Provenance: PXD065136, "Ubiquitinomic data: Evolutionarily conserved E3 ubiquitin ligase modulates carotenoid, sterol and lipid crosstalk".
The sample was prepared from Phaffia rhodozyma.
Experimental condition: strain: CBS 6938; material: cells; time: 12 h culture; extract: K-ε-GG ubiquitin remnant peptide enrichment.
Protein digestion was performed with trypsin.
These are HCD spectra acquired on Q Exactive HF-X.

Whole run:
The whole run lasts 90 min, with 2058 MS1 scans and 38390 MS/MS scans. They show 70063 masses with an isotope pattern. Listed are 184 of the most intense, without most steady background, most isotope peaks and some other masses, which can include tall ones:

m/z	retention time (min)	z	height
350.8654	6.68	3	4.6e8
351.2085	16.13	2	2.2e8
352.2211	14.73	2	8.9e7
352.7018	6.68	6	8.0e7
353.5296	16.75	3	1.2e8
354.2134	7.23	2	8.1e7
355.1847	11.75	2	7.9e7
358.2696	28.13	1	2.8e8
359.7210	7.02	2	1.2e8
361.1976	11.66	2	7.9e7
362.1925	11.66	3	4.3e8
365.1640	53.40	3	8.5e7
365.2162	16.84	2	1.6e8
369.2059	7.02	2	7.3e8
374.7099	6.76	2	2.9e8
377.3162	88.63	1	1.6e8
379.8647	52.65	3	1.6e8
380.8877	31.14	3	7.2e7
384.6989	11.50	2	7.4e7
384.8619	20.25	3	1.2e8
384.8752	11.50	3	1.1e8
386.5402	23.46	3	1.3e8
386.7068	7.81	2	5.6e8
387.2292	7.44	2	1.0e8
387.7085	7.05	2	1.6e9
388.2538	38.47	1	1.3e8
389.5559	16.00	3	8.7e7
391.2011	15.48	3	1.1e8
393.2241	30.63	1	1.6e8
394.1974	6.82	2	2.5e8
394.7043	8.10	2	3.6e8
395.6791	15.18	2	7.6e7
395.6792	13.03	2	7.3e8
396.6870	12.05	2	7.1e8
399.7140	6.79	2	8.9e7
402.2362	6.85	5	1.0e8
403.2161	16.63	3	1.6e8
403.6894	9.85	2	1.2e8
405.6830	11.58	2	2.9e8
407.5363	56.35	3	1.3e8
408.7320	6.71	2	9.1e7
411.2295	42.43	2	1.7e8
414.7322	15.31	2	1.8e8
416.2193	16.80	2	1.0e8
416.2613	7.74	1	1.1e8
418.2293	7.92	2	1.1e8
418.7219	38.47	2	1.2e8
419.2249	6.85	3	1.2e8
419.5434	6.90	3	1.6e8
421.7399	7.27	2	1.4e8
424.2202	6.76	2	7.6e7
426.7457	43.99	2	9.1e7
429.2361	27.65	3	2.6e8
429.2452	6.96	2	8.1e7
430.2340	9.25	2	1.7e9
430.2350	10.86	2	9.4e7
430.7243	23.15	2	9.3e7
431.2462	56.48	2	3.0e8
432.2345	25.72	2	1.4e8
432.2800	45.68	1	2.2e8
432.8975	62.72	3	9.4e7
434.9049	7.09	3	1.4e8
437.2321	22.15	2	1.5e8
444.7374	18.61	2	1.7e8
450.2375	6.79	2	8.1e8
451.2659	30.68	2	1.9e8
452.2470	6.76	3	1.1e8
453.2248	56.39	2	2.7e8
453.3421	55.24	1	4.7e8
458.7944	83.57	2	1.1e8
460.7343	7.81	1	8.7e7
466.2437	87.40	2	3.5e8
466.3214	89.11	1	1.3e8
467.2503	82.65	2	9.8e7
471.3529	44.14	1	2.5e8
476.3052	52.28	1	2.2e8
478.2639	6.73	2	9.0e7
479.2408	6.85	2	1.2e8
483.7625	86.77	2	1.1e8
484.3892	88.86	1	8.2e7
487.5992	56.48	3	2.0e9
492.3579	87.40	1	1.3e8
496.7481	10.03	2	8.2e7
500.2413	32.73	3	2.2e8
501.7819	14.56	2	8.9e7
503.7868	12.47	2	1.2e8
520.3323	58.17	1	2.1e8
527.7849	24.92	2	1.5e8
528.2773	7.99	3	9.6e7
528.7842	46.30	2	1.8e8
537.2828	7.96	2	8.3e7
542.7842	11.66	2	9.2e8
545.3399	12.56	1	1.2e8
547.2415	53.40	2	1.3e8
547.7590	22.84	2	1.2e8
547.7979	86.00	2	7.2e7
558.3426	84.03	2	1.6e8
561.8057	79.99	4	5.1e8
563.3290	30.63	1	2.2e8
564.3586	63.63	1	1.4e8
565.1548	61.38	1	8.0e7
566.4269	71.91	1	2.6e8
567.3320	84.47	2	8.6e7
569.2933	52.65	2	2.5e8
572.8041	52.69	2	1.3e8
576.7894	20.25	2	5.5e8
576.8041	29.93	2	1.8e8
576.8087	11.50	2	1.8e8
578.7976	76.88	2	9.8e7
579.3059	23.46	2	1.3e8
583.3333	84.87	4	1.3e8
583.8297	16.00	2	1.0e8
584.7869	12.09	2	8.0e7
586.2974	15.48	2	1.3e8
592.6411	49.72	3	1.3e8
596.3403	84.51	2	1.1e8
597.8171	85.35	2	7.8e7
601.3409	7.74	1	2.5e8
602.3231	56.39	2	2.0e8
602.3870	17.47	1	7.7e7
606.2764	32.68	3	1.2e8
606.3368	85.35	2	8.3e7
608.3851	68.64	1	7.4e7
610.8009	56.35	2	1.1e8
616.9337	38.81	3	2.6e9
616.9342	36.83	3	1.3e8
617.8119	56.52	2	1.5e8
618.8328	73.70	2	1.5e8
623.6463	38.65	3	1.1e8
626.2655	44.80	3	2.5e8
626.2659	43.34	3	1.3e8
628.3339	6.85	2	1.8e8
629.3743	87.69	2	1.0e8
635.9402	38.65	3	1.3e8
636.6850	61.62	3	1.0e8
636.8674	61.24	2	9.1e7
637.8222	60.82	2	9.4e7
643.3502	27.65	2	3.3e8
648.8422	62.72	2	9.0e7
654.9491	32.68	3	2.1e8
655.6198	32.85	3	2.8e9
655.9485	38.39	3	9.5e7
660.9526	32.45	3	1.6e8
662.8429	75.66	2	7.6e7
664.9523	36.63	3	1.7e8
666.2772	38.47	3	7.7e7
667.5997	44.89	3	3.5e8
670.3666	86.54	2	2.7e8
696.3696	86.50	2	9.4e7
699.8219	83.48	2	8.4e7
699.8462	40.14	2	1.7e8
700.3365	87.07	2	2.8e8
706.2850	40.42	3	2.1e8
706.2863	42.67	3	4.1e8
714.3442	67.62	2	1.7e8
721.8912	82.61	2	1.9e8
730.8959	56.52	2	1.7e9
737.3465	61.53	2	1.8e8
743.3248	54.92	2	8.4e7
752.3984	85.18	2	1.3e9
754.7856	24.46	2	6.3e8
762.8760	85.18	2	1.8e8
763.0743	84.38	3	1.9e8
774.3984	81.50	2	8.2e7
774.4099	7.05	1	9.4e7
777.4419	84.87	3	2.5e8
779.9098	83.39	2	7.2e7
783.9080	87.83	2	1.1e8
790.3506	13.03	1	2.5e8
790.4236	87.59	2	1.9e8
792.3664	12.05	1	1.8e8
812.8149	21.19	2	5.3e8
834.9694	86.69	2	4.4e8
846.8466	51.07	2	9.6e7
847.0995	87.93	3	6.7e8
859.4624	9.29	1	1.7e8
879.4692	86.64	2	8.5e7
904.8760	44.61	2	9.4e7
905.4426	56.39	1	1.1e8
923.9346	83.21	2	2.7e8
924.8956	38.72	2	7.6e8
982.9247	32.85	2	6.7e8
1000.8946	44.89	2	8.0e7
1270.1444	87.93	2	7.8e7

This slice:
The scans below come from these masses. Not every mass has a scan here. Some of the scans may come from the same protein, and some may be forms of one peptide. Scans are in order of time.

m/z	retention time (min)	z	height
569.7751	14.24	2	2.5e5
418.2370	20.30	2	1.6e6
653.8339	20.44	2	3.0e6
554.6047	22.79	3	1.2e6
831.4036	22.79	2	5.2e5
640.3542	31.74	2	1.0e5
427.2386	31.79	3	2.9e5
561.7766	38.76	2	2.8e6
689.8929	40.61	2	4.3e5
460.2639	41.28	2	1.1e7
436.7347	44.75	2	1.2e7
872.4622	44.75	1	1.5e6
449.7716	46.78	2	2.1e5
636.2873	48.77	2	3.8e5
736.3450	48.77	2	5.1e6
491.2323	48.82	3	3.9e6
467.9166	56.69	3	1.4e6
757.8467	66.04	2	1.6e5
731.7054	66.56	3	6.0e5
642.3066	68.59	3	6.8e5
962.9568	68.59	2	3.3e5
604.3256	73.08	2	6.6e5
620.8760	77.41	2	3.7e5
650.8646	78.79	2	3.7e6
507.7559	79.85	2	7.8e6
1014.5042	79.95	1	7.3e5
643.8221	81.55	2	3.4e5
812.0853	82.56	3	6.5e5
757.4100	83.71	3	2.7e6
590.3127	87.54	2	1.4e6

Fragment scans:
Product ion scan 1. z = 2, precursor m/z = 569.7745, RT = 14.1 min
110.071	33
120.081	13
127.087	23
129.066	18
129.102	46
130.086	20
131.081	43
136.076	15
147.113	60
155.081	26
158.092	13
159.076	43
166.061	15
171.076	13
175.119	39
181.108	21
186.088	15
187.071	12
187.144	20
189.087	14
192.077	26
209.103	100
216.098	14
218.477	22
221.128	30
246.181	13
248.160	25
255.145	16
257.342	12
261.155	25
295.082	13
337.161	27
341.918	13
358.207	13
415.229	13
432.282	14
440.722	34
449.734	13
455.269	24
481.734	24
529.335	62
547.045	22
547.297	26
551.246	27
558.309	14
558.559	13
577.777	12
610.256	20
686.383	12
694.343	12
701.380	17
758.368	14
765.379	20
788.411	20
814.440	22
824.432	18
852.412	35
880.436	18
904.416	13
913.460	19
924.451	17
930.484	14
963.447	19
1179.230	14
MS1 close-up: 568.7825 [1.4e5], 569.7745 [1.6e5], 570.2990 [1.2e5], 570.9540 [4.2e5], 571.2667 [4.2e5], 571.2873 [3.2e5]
Leading candidate: SAQSAM[+15.9949]DSVVK (confidence 99%)
What each peak is: {"y1-H2O": 129.102, "y1-NH3": 130.086, "a2": 131.081, "y1": 147.113, "b2": 159.076, "y2": 246.181, "y4": 432.282, "y9-H2O^2": 481.734, "y6": 694.343, "y7": 765.379, "y8-CH4SO": 788.411, "y8": 852.412, "y9-NH3": 963.447}
Probable co-eluting peptide: AHQTGDPLATK [z=2] - b2 209.103, y2 248.160, b3 337.161, y5 529.335, b6 610.256, y7 701.380, y9 930.484

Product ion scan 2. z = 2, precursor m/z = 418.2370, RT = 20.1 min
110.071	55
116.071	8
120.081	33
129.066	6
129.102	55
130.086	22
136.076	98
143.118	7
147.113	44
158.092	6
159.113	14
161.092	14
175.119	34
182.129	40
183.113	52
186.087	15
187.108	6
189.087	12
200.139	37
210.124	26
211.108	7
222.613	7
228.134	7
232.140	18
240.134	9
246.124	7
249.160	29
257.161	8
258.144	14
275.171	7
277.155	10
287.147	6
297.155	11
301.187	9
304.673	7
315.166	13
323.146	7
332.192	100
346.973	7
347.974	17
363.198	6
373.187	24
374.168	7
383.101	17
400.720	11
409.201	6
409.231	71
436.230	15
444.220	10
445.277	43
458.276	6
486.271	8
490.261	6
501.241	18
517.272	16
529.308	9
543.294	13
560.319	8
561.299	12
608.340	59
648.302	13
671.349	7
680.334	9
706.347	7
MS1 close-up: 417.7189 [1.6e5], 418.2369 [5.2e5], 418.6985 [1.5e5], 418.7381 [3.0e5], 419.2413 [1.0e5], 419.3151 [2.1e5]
Leading candidate: QVYIGQK (confidence 99%)
What each peak is: {"y1-H2O": 129.102, "y1-NH3": 130.086, "immonium Y": 136.076, "y1": 147.113, "int GQ-CO": 158.092, "int GQ": 186.087, "a2": 200.139, "b2-H2O": 210.124, "b2-NH3": 211.108, "b2": 228.134, "int YI-CO": 249.160, "y2-H2O": 257.161, "y2-NH3": 258.144, "y2": 275.171, "int YI": 277.155, "y5^2": 304.673, "y3-NH3": 315.166, "y3": 332.192, "b3-H2O": 373.187, "b3-NH3": 374.168, "prec-H2O^2": 409.231, "y4": 445.277, "b4-H2O": 486.271, "b5-H2O": 543.294, "b5": 561.299, "y5": 608.340, "b6-H2O": 671.349}

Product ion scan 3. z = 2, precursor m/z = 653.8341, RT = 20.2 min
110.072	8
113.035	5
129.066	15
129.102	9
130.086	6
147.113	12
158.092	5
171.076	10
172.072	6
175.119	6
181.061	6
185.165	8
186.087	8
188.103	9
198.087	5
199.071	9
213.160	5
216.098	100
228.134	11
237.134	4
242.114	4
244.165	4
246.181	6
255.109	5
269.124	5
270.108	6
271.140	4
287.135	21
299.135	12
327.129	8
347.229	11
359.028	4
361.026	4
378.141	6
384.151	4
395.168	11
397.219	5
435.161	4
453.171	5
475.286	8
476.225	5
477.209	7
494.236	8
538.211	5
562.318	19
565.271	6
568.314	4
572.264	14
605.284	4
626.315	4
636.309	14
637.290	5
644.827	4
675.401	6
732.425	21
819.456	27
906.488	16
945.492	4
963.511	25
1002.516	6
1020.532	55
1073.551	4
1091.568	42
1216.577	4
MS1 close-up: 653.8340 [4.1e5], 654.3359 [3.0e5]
Leading candidate: TNAGGSSGLSQTVK (confidence 99%)
What each peak is: {"int AG": 129.066, "y1-H2O": 129.102, "y1-NH3": 130.086, "y1": 147.113, "int NA-CO": 158.092, "int NA": 186.087, "a2": 188.103, "b2-H2O": 198.087, "b2-NH3": 199.071, "b2": 216.098, "y2": 246.181, "b3-H2O": 269.124, "b3-NH3": 270.108, "b3": 287.135, "b4-NH3": 327.129, "y3": 347.229, "b5-NH3": 384.151, "y4": 475.286, "y5": 562.318, "prec-H2O^2": 644.827, "y6": 675.401, "y7": 732.425, "y8": 819.456, "y9": 906.488, "y10-H2O": 945.492, "y10": 963.511, "y11-H2O": 1002.516, "y11": 1020.532, "y12-H2O": 1073.551, "y12": 1091.568}

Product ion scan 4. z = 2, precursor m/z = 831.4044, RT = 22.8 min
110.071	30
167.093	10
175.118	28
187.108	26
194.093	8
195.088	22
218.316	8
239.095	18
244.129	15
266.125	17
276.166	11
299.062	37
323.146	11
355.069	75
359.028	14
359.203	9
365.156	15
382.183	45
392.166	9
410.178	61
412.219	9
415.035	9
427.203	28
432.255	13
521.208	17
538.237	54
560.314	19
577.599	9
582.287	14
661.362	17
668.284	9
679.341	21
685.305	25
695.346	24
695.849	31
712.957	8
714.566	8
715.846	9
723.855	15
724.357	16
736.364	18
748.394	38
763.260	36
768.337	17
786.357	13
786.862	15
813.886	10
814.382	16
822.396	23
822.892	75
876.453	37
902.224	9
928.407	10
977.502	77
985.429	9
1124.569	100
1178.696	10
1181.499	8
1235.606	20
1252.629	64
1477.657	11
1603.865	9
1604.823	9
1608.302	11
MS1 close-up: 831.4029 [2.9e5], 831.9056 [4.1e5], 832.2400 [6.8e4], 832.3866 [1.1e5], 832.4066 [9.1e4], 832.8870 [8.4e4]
Leading candidate: TNGHQFTQSTGAGVTR (confidence 99%)
What each peak is: {"immonium H": 110.071, "int GH-CO": 167.093, "y1": 175.118, "int GH": 195.088, "int HQ": 266.125, "y2": 276.166, "int GHQ": 323.146, "a4": 382.183, "b4-H2O": 392.166, "b4": 410.178, "y4": 432.255, "b5-NH3": 521.208, "b5": 538.237, "y6": 560.314, "y7": 661.362, "b6-NH3": 668.284, "b6": 685.305, "y13^2": 695.346, "y13^2 13C": 695.849, "y14^2": 723.855, "y14^2 13C": 724.357, "y8": 748.394, "b7-H2O": 768.337, "b7": 786.357, "prec-H2O^2": 822.396, "prec-NH3^2": 822.892, "y9": 876.453, "y10": 977.502, "y11": 1124.569, "y12-NH3": 1235.606, "y12": 1252.629}

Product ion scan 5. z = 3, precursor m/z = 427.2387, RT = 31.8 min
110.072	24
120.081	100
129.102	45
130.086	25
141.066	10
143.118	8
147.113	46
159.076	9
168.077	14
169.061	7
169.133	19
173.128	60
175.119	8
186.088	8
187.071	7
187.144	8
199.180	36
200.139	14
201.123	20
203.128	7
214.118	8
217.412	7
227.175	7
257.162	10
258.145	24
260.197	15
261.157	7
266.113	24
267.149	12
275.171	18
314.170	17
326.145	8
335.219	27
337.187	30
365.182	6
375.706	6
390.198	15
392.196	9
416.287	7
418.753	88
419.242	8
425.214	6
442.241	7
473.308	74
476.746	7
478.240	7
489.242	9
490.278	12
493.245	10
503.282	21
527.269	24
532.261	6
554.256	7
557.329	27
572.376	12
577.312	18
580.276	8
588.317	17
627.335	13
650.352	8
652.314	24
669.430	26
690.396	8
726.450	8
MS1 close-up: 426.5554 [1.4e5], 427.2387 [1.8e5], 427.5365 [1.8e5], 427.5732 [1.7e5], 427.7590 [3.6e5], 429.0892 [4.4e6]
Leading candidate: LLTGNSHPELAK (confidence 90%)
What each peak is: {"immonium H": 110.072, "y1-H2O": 129.102, "y1-NH3": 130.086, "y1": 147.113, "a2": 199.180, "y2-H2O": 200.139, "y2-NH3": 201.123, "b2": 227.175, "y9^2": 476.746, "y10^2": 527.269, "y5": 557.329}
Probable co-eluting peptide: QGPVGGVLK [z=2] - b2 186.088, y2 260.197, y4 416.287, y5 473.308, y6 572.376, y7 669.430, y8 726.450

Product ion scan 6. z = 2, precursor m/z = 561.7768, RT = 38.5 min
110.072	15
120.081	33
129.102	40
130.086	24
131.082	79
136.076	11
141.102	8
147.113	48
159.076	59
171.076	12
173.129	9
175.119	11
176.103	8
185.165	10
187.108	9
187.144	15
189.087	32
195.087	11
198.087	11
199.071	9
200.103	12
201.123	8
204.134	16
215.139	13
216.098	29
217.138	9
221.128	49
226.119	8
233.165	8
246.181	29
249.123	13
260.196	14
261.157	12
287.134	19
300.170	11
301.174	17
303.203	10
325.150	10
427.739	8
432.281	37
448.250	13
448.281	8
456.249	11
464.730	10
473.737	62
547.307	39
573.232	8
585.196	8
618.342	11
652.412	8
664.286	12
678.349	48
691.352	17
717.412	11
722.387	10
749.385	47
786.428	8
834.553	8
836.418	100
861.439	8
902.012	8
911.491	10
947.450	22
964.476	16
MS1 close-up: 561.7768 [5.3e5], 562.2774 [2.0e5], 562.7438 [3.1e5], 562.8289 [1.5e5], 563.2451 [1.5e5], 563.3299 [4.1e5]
Against scan 1, the neutral mass is about 16.00 Da lighter. Shared peaks include scan 1's b2, y1, y2 and y4. Shifted by that mass: that scan's y6 to 678.349, y7 to 749.385, y8 to 836.418.
Leading candidate: SAQSAMDSVVK (confidence 99%)
What each peak is: {"y1-H2O": 129.102, "y1-NH3": 130.086, "a2": 131.082, "y1": 147.113, "b2": 159.076, "int SV": 187.108, "int QS-H2O": 198.087, "int AQ": 200.103, "int QS": 216.098, "y2": 246.181, "b3": 287.134, "y4": 432.281, "y9-H2O^2": 473.737, "y5": 547.307, "y6": 678.349, "y7": 749.385, "y8": 836.418, "y9-NH3": 947.450, "y9": 964.476}

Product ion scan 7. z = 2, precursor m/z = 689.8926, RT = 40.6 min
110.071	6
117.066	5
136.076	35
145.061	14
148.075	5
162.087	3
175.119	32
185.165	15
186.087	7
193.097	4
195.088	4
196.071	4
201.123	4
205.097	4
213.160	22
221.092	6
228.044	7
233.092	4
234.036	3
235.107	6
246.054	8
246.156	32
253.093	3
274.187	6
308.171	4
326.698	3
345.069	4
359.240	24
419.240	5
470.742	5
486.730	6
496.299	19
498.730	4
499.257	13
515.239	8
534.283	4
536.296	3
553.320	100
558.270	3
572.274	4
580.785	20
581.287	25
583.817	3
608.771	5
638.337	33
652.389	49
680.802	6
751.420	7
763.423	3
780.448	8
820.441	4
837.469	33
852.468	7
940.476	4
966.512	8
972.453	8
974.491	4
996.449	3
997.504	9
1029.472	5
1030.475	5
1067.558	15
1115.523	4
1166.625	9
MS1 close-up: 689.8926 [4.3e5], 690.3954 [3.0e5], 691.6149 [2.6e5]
Leading candidate: LVVTNTLPQTHR (confidence 99%)
What each peak is: {"immonium H": 110.071, "y1": 175.119, "a2": 185.165, "b2": 213.160, "y9^2": 534.283, "y10^2": 583.817, "y5": 638.337, "y6": 751.420, "y7": 852.468, "y8": 966.512, "y9": 1067.558, "y10": 1166.625}

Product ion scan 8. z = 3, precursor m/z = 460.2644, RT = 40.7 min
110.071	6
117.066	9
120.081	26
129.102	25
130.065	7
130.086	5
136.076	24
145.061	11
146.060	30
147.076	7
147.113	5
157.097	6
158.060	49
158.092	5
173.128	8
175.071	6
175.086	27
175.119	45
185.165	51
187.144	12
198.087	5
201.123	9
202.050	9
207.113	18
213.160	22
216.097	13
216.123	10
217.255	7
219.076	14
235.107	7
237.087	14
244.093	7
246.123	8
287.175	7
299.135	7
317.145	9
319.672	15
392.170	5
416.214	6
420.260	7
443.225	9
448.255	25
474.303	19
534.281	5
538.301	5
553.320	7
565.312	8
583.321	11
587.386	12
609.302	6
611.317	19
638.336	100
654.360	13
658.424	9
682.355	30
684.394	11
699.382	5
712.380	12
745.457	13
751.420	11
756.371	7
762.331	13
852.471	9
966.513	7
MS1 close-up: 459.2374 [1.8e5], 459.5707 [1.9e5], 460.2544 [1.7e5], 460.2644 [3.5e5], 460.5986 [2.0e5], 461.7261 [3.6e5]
The same neutral mass as scan 7, at another charge and at about the same time. The peaks in common include scan 7's b2, y1, y5, y6, y7, y8 and y9^2.
Leading candidate: LVVTNTLPQTHR (confidence 99%)
What each peak is: {"immonium H": 110.071, "y1-NH3": 158.092, "y1": 175.119, "a2": 185.165, "b2": 213.160, "int TNT-H2O": 299.135, "int TNT": 317.145, "y5^2": 319.672, "int VTNT": 416.214, "y9^2": 534.281, "y5": 638.336, "y6": 751.420, "y7": 852.471, "y8": 966.513}

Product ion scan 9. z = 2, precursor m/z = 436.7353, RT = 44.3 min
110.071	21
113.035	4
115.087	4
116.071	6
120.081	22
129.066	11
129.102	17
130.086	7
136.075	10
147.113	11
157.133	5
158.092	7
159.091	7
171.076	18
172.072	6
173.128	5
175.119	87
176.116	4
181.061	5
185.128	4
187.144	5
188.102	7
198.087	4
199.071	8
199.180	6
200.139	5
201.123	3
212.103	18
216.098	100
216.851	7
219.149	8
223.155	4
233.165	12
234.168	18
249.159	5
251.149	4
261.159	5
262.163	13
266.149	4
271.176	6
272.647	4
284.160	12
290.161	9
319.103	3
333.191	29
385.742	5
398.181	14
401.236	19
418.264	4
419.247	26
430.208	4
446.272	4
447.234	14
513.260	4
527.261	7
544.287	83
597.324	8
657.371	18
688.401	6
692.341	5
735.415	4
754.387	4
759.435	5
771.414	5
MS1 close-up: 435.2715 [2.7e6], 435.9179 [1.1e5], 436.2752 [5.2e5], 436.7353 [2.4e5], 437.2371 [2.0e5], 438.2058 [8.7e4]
Leading candidate: TNIPNWK (confidence 99%)
What each peak is: {"y1-H2O": 129.102, "y1-NH3": 130.086, "y1": 147.113, "immonium W": 159.091, "a2": 188.102, "b2-H2O": 198.087, "b2-NH3": 199.071, "b2": 216.098, "y4^2": 272.647, "y2": 333.191, "int PNW": 398.181, "y3-NH3": 430.208, "y3": 447.234, "y4-NH3": 527.261, "y4": 544.287, "y5": 657.371, "y6-NH3": 754.387, "y6": 771.414}

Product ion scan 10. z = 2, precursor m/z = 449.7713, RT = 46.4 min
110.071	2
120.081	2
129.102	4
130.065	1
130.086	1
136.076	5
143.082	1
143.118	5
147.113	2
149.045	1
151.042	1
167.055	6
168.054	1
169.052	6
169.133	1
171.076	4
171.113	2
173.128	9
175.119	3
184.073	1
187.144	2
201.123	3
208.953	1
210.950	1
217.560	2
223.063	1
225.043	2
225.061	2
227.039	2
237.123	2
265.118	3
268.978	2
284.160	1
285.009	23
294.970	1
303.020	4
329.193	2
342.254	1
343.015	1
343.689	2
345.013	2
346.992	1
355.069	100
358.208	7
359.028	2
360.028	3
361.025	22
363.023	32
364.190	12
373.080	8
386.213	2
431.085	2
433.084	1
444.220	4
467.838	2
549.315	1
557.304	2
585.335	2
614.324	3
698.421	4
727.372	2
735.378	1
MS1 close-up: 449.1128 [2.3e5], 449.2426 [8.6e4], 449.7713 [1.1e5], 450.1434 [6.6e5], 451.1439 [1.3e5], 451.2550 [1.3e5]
Leading candidate: TVLGGLPGGK (confidence 90%)
What each peak is: {"y1-H2O": 129.102, "y1-NH3": 130.086, "y1": 147.113, "a2": 173.128, "b2": 201.123, "y4": 358.208, "y7": 585.335, "y8": 698.421}

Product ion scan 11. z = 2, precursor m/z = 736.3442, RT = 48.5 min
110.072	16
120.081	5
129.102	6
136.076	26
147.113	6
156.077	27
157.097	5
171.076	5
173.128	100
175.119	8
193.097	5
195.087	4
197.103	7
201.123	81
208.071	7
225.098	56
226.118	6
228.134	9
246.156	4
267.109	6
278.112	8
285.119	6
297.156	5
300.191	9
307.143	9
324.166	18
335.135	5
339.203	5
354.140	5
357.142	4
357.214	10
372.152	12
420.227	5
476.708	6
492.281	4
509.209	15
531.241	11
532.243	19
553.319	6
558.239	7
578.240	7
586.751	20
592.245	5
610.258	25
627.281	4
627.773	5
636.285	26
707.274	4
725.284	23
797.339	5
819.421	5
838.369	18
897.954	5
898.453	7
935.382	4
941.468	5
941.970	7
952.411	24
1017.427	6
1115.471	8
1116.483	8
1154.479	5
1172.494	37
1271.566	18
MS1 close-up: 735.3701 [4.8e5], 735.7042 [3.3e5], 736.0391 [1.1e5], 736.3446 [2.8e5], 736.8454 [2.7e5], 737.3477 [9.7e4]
Leading candidate: SIVGYNLDTHSEH (confidence 99%)
What each peak is: {"immonium H": 110.072, "int VG-CO": 129.102, "immonium Y": 136.076, "y1": 156.077, "int VG": 157.097, "a2": 173.128, "int HS-CO": 197.103, "b2": 201.123, "int HS": 225.098, "int NL": 228.134, "y2-H2O": 267.109, "int YN": 278.112, "y2": 285.119, "b3": 300.191, "int GYN": 335.135, "b4-H2O": 339.203, "y3-H2O": 354.140, "b4": 357.214, "y3": 372.152, "y8^2": 476.708, "y4": 509.209, "y9^2": 558.239, "y10-NH3^2": 578.240, "y10^2": 586.751, "y5-H2O": 592.245, "y5": 610.258, "y11-H2O^2": 627.281, "y11-NH3^2": 627.773, "y11^2": 636.285, "y6-H2O": 707.274, "y6": 725.284, "y7": 838.369, "y8-NH3": 935.382, "y8": 952.411, "y9": 1115.471, "y9 13C": 1116.483, "y10-H2O": 1154.479, "y10": 1172.494, "y11": 1271.566}

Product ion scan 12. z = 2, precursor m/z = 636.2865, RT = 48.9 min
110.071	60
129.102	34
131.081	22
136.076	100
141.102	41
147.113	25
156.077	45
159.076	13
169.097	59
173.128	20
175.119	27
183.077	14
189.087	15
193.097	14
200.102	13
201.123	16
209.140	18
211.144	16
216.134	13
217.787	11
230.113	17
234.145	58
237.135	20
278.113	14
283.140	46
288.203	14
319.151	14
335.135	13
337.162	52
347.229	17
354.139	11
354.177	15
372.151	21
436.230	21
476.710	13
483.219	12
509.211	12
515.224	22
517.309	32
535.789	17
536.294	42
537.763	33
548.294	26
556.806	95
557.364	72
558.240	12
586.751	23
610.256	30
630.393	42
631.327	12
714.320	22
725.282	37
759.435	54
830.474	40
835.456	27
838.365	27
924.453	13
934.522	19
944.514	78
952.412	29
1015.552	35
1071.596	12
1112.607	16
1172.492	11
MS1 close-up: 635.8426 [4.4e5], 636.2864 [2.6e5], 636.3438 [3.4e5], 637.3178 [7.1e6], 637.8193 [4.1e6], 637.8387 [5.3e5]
Compared with scan 11, the neutral mass is about 200.12 Da lighter. The two peak together, so the shorter may have broken off the longer in the ion source. The peaks in common include scan 11's y5, y6, y7, y8, y8^2, y9^2, y10 and y10^2.
Leading candidate: VGYNLDTHSEH (confidence 99%)
What each peak is: {"immonium H": 110.071, "a2": 129.102, "immonium Y": 136.076, "y1": 156.077, "int GYN": 335.135, "y3-H2O": 354.139, "y3": 372.151, "y8^2": 476.710, "y4": 509.211, "y9^2": 558.240, "y10^2": 586.751, "y5": 610.256, "y6": 725.282, "y7": 838.365, "y8": 952.412, "y10": 1172.492}

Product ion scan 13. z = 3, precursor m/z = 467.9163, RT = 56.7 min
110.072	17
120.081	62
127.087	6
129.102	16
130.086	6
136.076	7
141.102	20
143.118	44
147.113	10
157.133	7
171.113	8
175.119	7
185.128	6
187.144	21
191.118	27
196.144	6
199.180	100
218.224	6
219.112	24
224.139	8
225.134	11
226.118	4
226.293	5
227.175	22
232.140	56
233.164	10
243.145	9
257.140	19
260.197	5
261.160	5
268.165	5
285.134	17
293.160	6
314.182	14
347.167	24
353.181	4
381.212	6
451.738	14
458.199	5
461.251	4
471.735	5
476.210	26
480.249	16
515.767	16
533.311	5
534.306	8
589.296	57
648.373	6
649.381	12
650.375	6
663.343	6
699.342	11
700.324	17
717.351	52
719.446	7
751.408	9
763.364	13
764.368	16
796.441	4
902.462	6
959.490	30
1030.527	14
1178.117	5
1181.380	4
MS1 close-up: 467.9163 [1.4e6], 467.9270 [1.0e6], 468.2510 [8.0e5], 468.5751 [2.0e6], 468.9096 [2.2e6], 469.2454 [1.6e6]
Leading candidate: unknown

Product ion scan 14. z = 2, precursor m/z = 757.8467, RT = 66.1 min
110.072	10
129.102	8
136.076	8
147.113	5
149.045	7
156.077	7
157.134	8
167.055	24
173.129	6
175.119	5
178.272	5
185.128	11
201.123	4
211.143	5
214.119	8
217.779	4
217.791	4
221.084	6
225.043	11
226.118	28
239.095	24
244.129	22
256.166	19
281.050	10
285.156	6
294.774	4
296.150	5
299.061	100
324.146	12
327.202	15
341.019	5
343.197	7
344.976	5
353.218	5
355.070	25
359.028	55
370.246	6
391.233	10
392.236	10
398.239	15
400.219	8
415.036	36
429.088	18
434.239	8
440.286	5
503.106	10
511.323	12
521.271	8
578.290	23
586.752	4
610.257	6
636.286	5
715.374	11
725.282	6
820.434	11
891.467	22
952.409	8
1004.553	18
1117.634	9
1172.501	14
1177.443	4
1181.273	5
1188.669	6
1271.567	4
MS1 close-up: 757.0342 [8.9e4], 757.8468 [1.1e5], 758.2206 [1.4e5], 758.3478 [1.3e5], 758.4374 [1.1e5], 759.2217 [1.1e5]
Relative to scan 11, the neutral mass is about 43.01 Da heavier. Recurring here: that scan's y1, y5, y6, y8, y10, y10^2, y11 and y11^2. Moved by the same mass: that scan's b2 to 244.129, b3 to 343.197, b4 to 400.219.
Leading candidate: [+43.0058]-SIVGYNLDTHSEH (confidence 75%); alternatively anything else (confidence 25%)
What each peak is: {"immonium H": 110.072, "immonium Y": 136.076, "y1": 156.077, "b2-H2O": 226.118, "b2": 244.129, "b3": 343.197, "b4": 400.219, "y10^2": 586.752, "y5": 610.257, "y11^2": 636.286, "y6": 725.282, "y8": 952.409, "y10": 1172.501, "y11": 1271.567}

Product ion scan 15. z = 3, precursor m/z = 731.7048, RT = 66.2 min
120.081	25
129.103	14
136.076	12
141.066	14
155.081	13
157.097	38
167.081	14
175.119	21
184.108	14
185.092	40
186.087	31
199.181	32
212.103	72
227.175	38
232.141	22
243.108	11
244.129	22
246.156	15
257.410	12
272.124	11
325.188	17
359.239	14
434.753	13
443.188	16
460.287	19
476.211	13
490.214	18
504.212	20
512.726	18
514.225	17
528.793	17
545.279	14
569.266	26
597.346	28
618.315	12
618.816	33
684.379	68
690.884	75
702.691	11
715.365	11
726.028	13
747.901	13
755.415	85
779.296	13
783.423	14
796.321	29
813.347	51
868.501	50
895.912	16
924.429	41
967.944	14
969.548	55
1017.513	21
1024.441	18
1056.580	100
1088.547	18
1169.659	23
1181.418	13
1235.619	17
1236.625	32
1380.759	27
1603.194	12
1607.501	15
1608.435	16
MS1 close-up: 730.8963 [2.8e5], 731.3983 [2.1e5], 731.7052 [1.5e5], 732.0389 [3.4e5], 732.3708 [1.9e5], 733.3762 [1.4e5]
Leading candidate: SPSGNANANPNLSTLASHTLAR (confidence 95%)
What each peak is: {"a2": 157.097, "b2-H2O": 167.081, "y1": 175.119, "int NP-CO": 184.108, "b2": 185.092, "int NA": 186.087, "int NP": 212.103, "int GNA": 243.108, "a3": 244.129, "y2": 246.156, "b3": 272.124, "int PNL": 325.188, "y3": 359.239, "y8^2": 434.753, "b5": 443.188, "y4": 460.287, "b6": 514.225, "y10^2": 528.793, "y5": 597.346, "y6": 684.379, "y13^2": 690.884, "y21^3": 702.691, "prec-NH3^3": 726.028, "y14^2": 747.901, "y7": 755.415, "y15^2": 783.423, "b9-NH3": 796.321, "b9": 813.347, "y8": 868.501, "y9": 969.548, "b11": 1024.441, "y10": 1056.580, "y11": 1169.659, "y13": 1380.759}

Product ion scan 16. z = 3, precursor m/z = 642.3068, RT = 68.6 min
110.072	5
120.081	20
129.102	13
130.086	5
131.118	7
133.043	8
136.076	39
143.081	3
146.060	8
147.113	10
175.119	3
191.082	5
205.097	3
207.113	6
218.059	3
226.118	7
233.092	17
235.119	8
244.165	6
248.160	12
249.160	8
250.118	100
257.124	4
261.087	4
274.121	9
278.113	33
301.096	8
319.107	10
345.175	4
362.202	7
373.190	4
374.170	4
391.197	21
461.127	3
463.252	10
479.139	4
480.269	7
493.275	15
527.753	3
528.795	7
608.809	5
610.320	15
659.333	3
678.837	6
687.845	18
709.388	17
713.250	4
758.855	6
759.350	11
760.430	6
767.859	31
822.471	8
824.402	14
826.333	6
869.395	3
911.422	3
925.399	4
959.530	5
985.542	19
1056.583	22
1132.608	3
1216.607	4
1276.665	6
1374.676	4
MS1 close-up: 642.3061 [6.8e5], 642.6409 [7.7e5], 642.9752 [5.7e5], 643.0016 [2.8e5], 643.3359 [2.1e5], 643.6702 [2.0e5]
Leading candidate: NYLC[+57.0215]GTC[+57.0215]PHIVFTNTK (confidence 99%)
What each peak is: {"immonium H": 110.072, "immonium F": 120.081, "y1-H2O": 129.102, "y1-NH3": 130.086, "immonium C(cam)": 133.043, "immonium Y": 136.076, "y1": 147.113, "int C[+57.0215]G": 218.059, "int PH": 235.119, "y2": 248.160, "a2": 250.118, "b2-NH3": 261.087, "int LC[+57.0215]": 274.121, "b2": 278.113, "int C[+57.0215]GT-H2O": 301.096, "int C[+57.0215]GT": 319.107, "y3-NH3": 345.175, "y3": 362.202, "b3-H2O": 373.190, "b3-NH3": 374.170, "b3": 391.197, "y4": 463.252, "int C[+57.0215]GTC[+57.0215]": 479.139, "y8^2": 480.269, "y9^2": 528.795, "y10^2": 608.809, "y5": 610.320, "y11^2": 659.333, "y12-H2O^2": 678.837, "y12^2": 687.845, "y6": 709.388, "y13-H2O^2": 758.855, "y13-NH3^2": 759.350, "y13^2": 767.859, "y7": 822.471, "y14^2": 824.402, "y8": 959.530, "y9": 1056.583, "y10": 1216.607, "y12": 1374.676}

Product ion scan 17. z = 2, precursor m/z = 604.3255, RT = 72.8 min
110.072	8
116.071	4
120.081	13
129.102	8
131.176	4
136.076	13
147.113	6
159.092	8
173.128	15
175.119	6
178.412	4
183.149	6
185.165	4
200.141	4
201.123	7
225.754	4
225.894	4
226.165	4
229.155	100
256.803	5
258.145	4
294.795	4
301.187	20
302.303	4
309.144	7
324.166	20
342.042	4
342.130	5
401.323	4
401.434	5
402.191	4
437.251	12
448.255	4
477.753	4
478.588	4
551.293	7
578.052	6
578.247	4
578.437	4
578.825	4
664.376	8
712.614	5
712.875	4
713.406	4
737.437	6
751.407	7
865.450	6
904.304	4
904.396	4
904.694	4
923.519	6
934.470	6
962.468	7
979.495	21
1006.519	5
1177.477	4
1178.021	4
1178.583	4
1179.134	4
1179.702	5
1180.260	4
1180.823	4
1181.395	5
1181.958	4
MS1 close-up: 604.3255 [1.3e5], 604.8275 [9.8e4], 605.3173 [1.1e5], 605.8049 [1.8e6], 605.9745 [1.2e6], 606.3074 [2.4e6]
Leading candidate: SVHINLSGGNPL (confidence 99%)
What each peak is: {"immonium H": 110.072, "y2": 229.155, "int LSG": 258.145, "b3": 324.166, "b4": 437.251, "b5": 551.293, "b6": 664.376, "b7": 751.407, "b9": 865.450, "b10-NH3": 962.468, "b10": 979.495}

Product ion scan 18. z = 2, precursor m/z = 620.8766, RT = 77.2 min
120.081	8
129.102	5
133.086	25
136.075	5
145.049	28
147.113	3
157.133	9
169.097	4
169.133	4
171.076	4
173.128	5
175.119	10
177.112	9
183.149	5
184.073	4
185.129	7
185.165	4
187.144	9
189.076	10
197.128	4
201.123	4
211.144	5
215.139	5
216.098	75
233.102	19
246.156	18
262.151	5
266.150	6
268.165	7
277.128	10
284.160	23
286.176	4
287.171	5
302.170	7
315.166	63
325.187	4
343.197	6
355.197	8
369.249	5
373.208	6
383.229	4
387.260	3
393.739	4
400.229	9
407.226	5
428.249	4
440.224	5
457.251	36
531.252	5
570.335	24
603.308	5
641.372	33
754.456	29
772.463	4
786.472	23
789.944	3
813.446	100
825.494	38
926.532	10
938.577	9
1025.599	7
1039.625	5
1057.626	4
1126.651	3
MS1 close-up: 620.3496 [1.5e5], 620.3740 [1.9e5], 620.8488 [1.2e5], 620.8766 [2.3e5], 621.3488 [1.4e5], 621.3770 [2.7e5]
Leading candidate: not identified
Part of the spectrum fits: LSTIALALGPQR [z=2] - y1 175.119, b2 201.123, b3 302.170, y3 400.229, y4 457.251, y5 570.335, y6 641.372, y7 754.456, y8 825.494, y9 938.577, y10 1039.625, y11 1126.651

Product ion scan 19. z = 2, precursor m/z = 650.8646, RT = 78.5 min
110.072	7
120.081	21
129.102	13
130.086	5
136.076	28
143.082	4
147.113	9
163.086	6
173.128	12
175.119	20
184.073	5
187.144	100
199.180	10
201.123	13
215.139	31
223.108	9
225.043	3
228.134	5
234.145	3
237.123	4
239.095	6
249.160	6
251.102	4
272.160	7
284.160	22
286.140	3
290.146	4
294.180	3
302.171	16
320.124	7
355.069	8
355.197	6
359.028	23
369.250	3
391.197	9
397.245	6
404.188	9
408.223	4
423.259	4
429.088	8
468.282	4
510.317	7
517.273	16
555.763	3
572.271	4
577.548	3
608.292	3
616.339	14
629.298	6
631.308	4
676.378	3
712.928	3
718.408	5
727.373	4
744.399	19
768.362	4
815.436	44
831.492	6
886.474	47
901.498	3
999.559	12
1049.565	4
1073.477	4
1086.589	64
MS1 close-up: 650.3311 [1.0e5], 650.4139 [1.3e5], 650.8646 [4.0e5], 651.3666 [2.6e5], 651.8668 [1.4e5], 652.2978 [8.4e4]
Leading candidate: TISLAAQVLNDR (confidence 99%)
What each peak is: {"int AA": 143.082, "int IS-CO": 173.128, "y1": 175.119, "a2": 187.144, "int IS": 201.123, "b2": 215.139, "int QV": 228.134, "int SLA": 272.160, "b3-H2O": 284.160, "y2": 290.146, "b3": 302.171, "b4-H2O": 397.245, "y3": 404.188, "y7^2": 408.223, "b5-H2O": 468.282, "y4": 517.273, "y5": 616.339, "y6-NH3": 727.373, "y6": 744.399, "y7": 815.436, "y8": 886.474, "y9": 999.559, "y10": 1086.589}

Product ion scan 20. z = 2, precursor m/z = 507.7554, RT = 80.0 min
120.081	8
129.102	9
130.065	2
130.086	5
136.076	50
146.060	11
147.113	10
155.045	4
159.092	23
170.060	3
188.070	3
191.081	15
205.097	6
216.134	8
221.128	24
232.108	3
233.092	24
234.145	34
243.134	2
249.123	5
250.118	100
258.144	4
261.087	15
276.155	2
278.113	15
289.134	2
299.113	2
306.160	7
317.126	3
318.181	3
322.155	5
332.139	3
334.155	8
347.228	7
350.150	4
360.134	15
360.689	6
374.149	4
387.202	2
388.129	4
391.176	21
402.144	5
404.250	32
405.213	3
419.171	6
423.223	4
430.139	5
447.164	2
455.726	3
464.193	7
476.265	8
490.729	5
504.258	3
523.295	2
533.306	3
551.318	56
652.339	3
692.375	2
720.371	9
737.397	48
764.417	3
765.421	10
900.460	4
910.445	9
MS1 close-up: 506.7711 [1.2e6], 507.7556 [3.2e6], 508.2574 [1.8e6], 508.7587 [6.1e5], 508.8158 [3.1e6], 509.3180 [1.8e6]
Leading candidate: NYWFGISK (confidence 99%)
What each peak is: {"immonium F": 120.081, "y1-H2O": 129.102, "y1-NH3": 130.086, "immonium Y": 136.076, "y1": 147.113, "immonium W": 159.092, "int FG": 205.097, "y2-H2O": 216.134, "y2": 234.145, "a2": 250.118, "int GIS": 258.144, "b2-NH3": 261.087, "b2": 278.113, "int WF-CO": 306.160, "int FGI": 318.181, "int YW-CO": 322.155, "int WF": 334.155, "y3": 347.228, "int YW": 350.150, "y6-NH3^2": 360.689, "int WFG": 391.176, "y4": 404.250, "int FGIS": 405.213, "b3-NH3": 447.164, "b3": 464.193, "int WFGI": 504.258, "y5-H2O": 533.306, "y5": 551.318, "y6-NH3": 720.371, "y6": 737.397, "y7": 900.460}

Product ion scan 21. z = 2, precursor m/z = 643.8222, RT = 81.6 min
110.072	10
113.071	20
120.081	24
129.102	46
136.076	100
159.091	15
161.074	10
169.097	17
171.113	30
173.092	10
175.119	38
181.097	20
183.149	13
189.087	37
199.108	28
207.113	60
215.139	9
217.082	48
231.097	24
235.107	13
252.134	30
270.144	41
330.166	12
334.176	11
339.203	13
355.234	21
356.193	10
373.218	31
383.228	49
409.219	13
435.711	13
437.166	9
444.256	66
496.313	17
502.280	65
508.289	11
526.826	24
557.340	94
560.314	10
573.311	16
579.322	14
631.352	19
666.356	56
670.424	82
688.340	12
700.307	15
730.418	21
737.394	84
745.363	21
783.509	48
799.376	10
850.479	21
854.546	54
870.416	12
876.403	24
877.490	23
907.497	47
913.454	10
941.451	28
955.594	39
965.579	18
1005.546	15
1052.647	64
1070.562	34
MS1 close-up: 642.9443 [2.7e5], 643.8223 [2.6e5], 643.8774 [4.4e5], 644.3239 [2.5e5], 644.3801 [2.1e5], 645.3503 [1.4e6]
Leading candidate: SEYGLASAVFSR (confidence 99%)
What each peak is: {"immonium F": 120.081, "immonium Y": 136.076, "y1": 175.119, "a2": 189.087, "b2": 217.082, "int YGL": 334.176, "y3": 409.219, "b4": 437.166, "y4": 508.289, "y5": 579.322, "y6": 666.356, "y7": 737.394, "y8": 850.479, "y9": 907.497, "y10": 1070.562}
Probable co-eluting peptide: AYPTALILAPTR [z=2] - b2 235.107, y3 373.218, y4 444.256, y5 557.340, y6 670.424, b7 730.418, y7 783.509, y8 854.546, y9 955.594, y10 1052.647

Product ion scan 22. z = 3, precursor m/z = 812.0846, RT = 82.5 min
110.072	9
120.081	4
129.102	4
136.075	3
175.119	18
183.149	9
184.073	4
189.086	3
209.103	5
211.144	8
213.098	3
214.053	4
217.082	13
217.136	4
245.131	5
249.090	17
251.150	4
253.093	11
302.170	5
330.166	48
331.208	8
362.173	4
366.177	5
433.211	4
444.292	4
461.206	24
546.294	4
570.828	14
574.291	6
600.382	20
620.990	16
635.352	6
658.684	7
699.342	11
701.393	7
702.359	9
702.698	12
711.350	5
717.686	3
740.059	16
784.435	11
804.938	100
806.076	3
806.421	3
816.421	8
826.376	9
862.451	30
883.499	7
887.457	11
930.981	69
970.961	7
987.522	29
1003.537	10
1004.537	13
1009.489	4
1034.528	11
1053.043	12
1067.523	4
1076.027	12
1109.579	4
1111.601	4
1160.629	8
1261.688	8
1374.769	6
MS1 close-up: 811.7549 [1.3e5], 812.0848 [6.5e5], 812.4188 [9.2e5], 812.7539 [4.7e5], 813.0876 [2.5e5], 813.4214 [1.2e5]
Leading candidate: LGIPLTSSQC[+57.0215]TK[+114.0429]FADQEIGVR (confidence 90%)
What each peak is: {"immonium F": 120.081, "y1": 175.119, "y3": 331.208, "y4": 444.292, "y6": 701.393, "y18^3": 717.686, "prec-H2O^3": 806.076, "y7": 816.421, "y8": 887.457, "y16^2": 970.961, "y9": 1034.528, "y18-NH3^2": 1067.523, "y18^2": 1076.027}
Probable co-eluting peptide: TDIMIHDPLEETRPADQILAR [z=3] - b2 217.082, b3 330.166, b4 461.206, b5 574.291, y5 600.382, b6 711.350, b7 826.376, y8 883.499

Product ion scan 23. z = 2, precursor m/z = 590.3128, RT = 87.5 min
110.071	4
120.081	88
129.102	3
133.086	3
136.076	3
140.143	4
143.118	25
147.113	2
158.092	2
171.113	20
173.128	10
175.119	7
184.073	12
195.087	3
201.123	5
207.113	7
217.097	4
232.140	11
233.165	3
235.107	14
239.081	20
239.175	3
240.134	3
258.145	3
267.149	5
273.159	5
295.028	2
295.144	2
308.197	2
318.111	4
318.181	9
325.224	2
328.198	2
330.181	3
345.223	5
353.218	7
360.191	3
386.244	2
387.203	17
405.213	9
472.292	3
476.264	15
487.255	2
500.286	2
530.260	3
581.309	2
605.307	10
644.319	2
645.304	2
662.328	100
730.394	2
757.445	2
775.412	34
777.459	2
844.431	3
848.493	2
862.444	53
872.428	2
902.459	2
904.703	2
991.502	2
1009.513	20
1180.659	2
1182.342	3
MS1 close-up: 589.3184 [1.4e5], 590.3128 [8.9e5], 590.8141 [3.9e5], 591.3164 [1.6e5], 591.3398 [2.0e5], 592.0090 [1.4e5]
Leading candidate: GLFSIGEMIGR (confidence 99%)
What each peak is: {"immonium F": 120.081, "a2": 143.118, "y1-NH3": 158.092, "b2": 171.113, "int SI-CO": 173.128, "y1": 175.119, "int SI": 201.123, "int FS-CO": 207.113, "int FS-H2O": 217.097, "y2": 232.140, "int FS": 235.107, "int SIG-H2O": 240.134, "int SIG": 258.145, "int GEM": 318.111, "b3": 318.181, "y3-NH3": 328.198, "y3": 345.223, "b4-H2O": 387.203, "b4": 405.213, "y4": 476.264, "b5-H2O": 500.286, "prec-H2O^2": 581.309, "y5": 605.307, "y6-H2O": 644.319, "y6-NH3": 645.304, "y6": 662.328, "y7": 775.412, "y8-H2O": 844.431, "y8": 862.444, "y9-H2O": 991.502, "y9": 1009.513}

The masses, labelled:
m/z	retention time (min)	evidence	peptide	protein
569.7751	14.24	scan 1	SAQSAM[+15.9949]DSVVK	Mitochondrial F1F0-ATP synthase, subunit g/ATP20 (A0A0F7SHX1)
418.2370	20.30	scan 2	QVYIGQK	Mitochondrial F1F0-ATP synthase, subunit g/ATP20 (A0A0F7SHX1)
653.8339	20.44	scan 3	TNAGGSSGLSQTVK	Pal1 cell morphology (A0A0F7SGK9)
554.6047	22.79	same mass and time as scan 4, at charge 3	TNGHQFTQSTGAGVTR	Pal1 cell morphology (A0A0F7SGK9)
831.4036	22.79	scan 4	TNGHQFTQSTGAGVTR	Pal1 cell morphology (A0A0F7SGK9)
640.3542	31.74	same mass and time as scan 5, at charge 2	LLTGNSHPELAK	ribose-phosphate diphosphokinase (A0A0F7SS34)
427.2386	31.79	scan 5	LLTGNSHPELAK	ribose-phosphate diphosphokinase (A0A0F7SS34)
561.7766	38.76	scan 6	SAQSAMDSVVK	Mitochondrial F1F0-ATP synthase, subunit g/ATP20 (A0A0F7SHX1)
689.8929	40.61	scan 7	LVVTNTLPQTHR	ribose-phosphate diphosphokinase (A0A0F7SS34)
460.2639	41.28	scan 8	LVVTNTLPQTHR	ribose-phosphate diphosphokinase (A0A0F7SS34)
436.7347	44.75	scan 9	TNIPNWK	ribose-phosphate diphosphokinase (A0A0F7SS34)
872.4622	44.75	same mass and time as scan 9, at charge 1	TNIPNWK	ribose-phosphate diphosphokinase (A0A0F7SS34)
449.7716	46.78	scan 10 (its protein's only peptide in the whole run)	TVLGGLPGGK	ARID/BRIGHT DNA-binding domain (A0A0F7SET4) (rests on one peptide)
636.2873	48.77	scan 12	VGYNLDTHSEH	Mitochondrial F1F0-ATP synthase, subunit g/ATP20 (A0A0F7SHX1)
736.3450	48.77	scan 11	SIVGYNLDTHSEH	Mitochondrial F1F0-ATP synthase, subunit g/ATP20 (A0A0F7SHX1)
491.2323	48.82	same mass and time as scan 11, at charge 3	SIVGYNLDTHSEH	Mitochondrial F1F0-ATP synthase, subunit g/ATP20 (A0A0F7SHX1)
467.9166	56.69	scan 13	unlabelled	-
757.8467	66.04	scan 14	[+43.0058]-SIVGYNLDTHSEH (uncertain)	Mitochondrial F1F0-ATP synthase, subunit g/ATP20 (A0A0F7SHX1), if the peptide is right
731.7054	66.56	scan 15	SPSGNANANPNLSTLASHTLAR	Pal1 cell morphology (A0A0F7SGK9)
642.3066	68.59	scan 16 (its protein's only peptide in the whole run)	NYLC[+57.0215]GTC[+57.0215]PHIVFTNTK	Spliceosome subunit (A0A0F7SLA4) (rests on one peptide)
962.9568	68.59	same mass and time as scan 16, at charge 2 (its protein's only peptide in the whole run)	NYLC[+57.0215]GTC[+57.0215]PHIVFTNTK	Spliceosome subunit (A0A0F7SLA4) (rests on one peptide)
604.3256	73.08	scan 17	SVHINLSGGNPL	Aldehyde dehydrogenase (A0A0F7SJ37)
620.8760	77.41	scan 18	unlabelled	-
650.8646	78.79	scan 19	TISLAAQVLNDR	ribose-phosphate diphosphokinase (A0A0F7SS34)
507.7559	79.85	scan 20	NYWFGISK	Mitochondrial F1F0-ATP synthase, subunit g/ATP20 (A0A0F7SHX1)
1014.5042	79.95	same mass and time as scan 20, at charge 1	NYWFGISK	Mitochondrial F1F0-ATP synthase, subunit g/ATP20 (A0A0F7SHX1)
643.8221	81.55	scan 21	SEYGLASAVFSR	Aldehyde dehydrogenase (A0A0F7SJ37)
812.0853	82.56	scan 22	LGIPLTSSQC[+57.0215]TK[+114.0429]FADQEIGVR	ribose-phosphate diphosphokinase (A0A0F7SS34)
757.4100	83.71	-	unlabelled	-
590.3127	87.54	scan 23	GLFSIGEMIGR	Mitochondrial F1F0-ATP synthase, subunit g/ATP20 (A0A0F7SHX1)

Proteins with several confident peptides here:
- Scans 1, 2, 6, 11, 12, 20 and 23: 6 peptides of Mitochondrial F1F0-ATP synthase, subunit g/ATP20 (A0A0F7SHX1, Phaffia rhodozyma). These scans cover residues 35-45, 78-84, 109-116, 132-142 and 144-156 of its 156 residues. Scan 14 may belong here too.
- Scans 3, 4 and 15: 3 peptides of Pal1 cell morphology (A0A0F7SGK9, Phaffia rhodozyma). These scans cover residues 154-175, 330-343 and 368-383 of its 638 residues.
- Scans 5, 7, 8, 9, 19 and 22: 5 peptides of ribose-phosphate diphosphokinase (A0A0F7SS34, Phaffia rhodozyma). These scans cover residues 39-50, 56-76, 191-197, 282-293 and 323-334 of its 374 residues.
- Scans 17 and 21: 2 peptides of Aldehyde dehydrogenase (A0A0F7SJ37, Phaffia rhodozyma). These scans cover residues 424-435 and 491-502 of its 502 residues.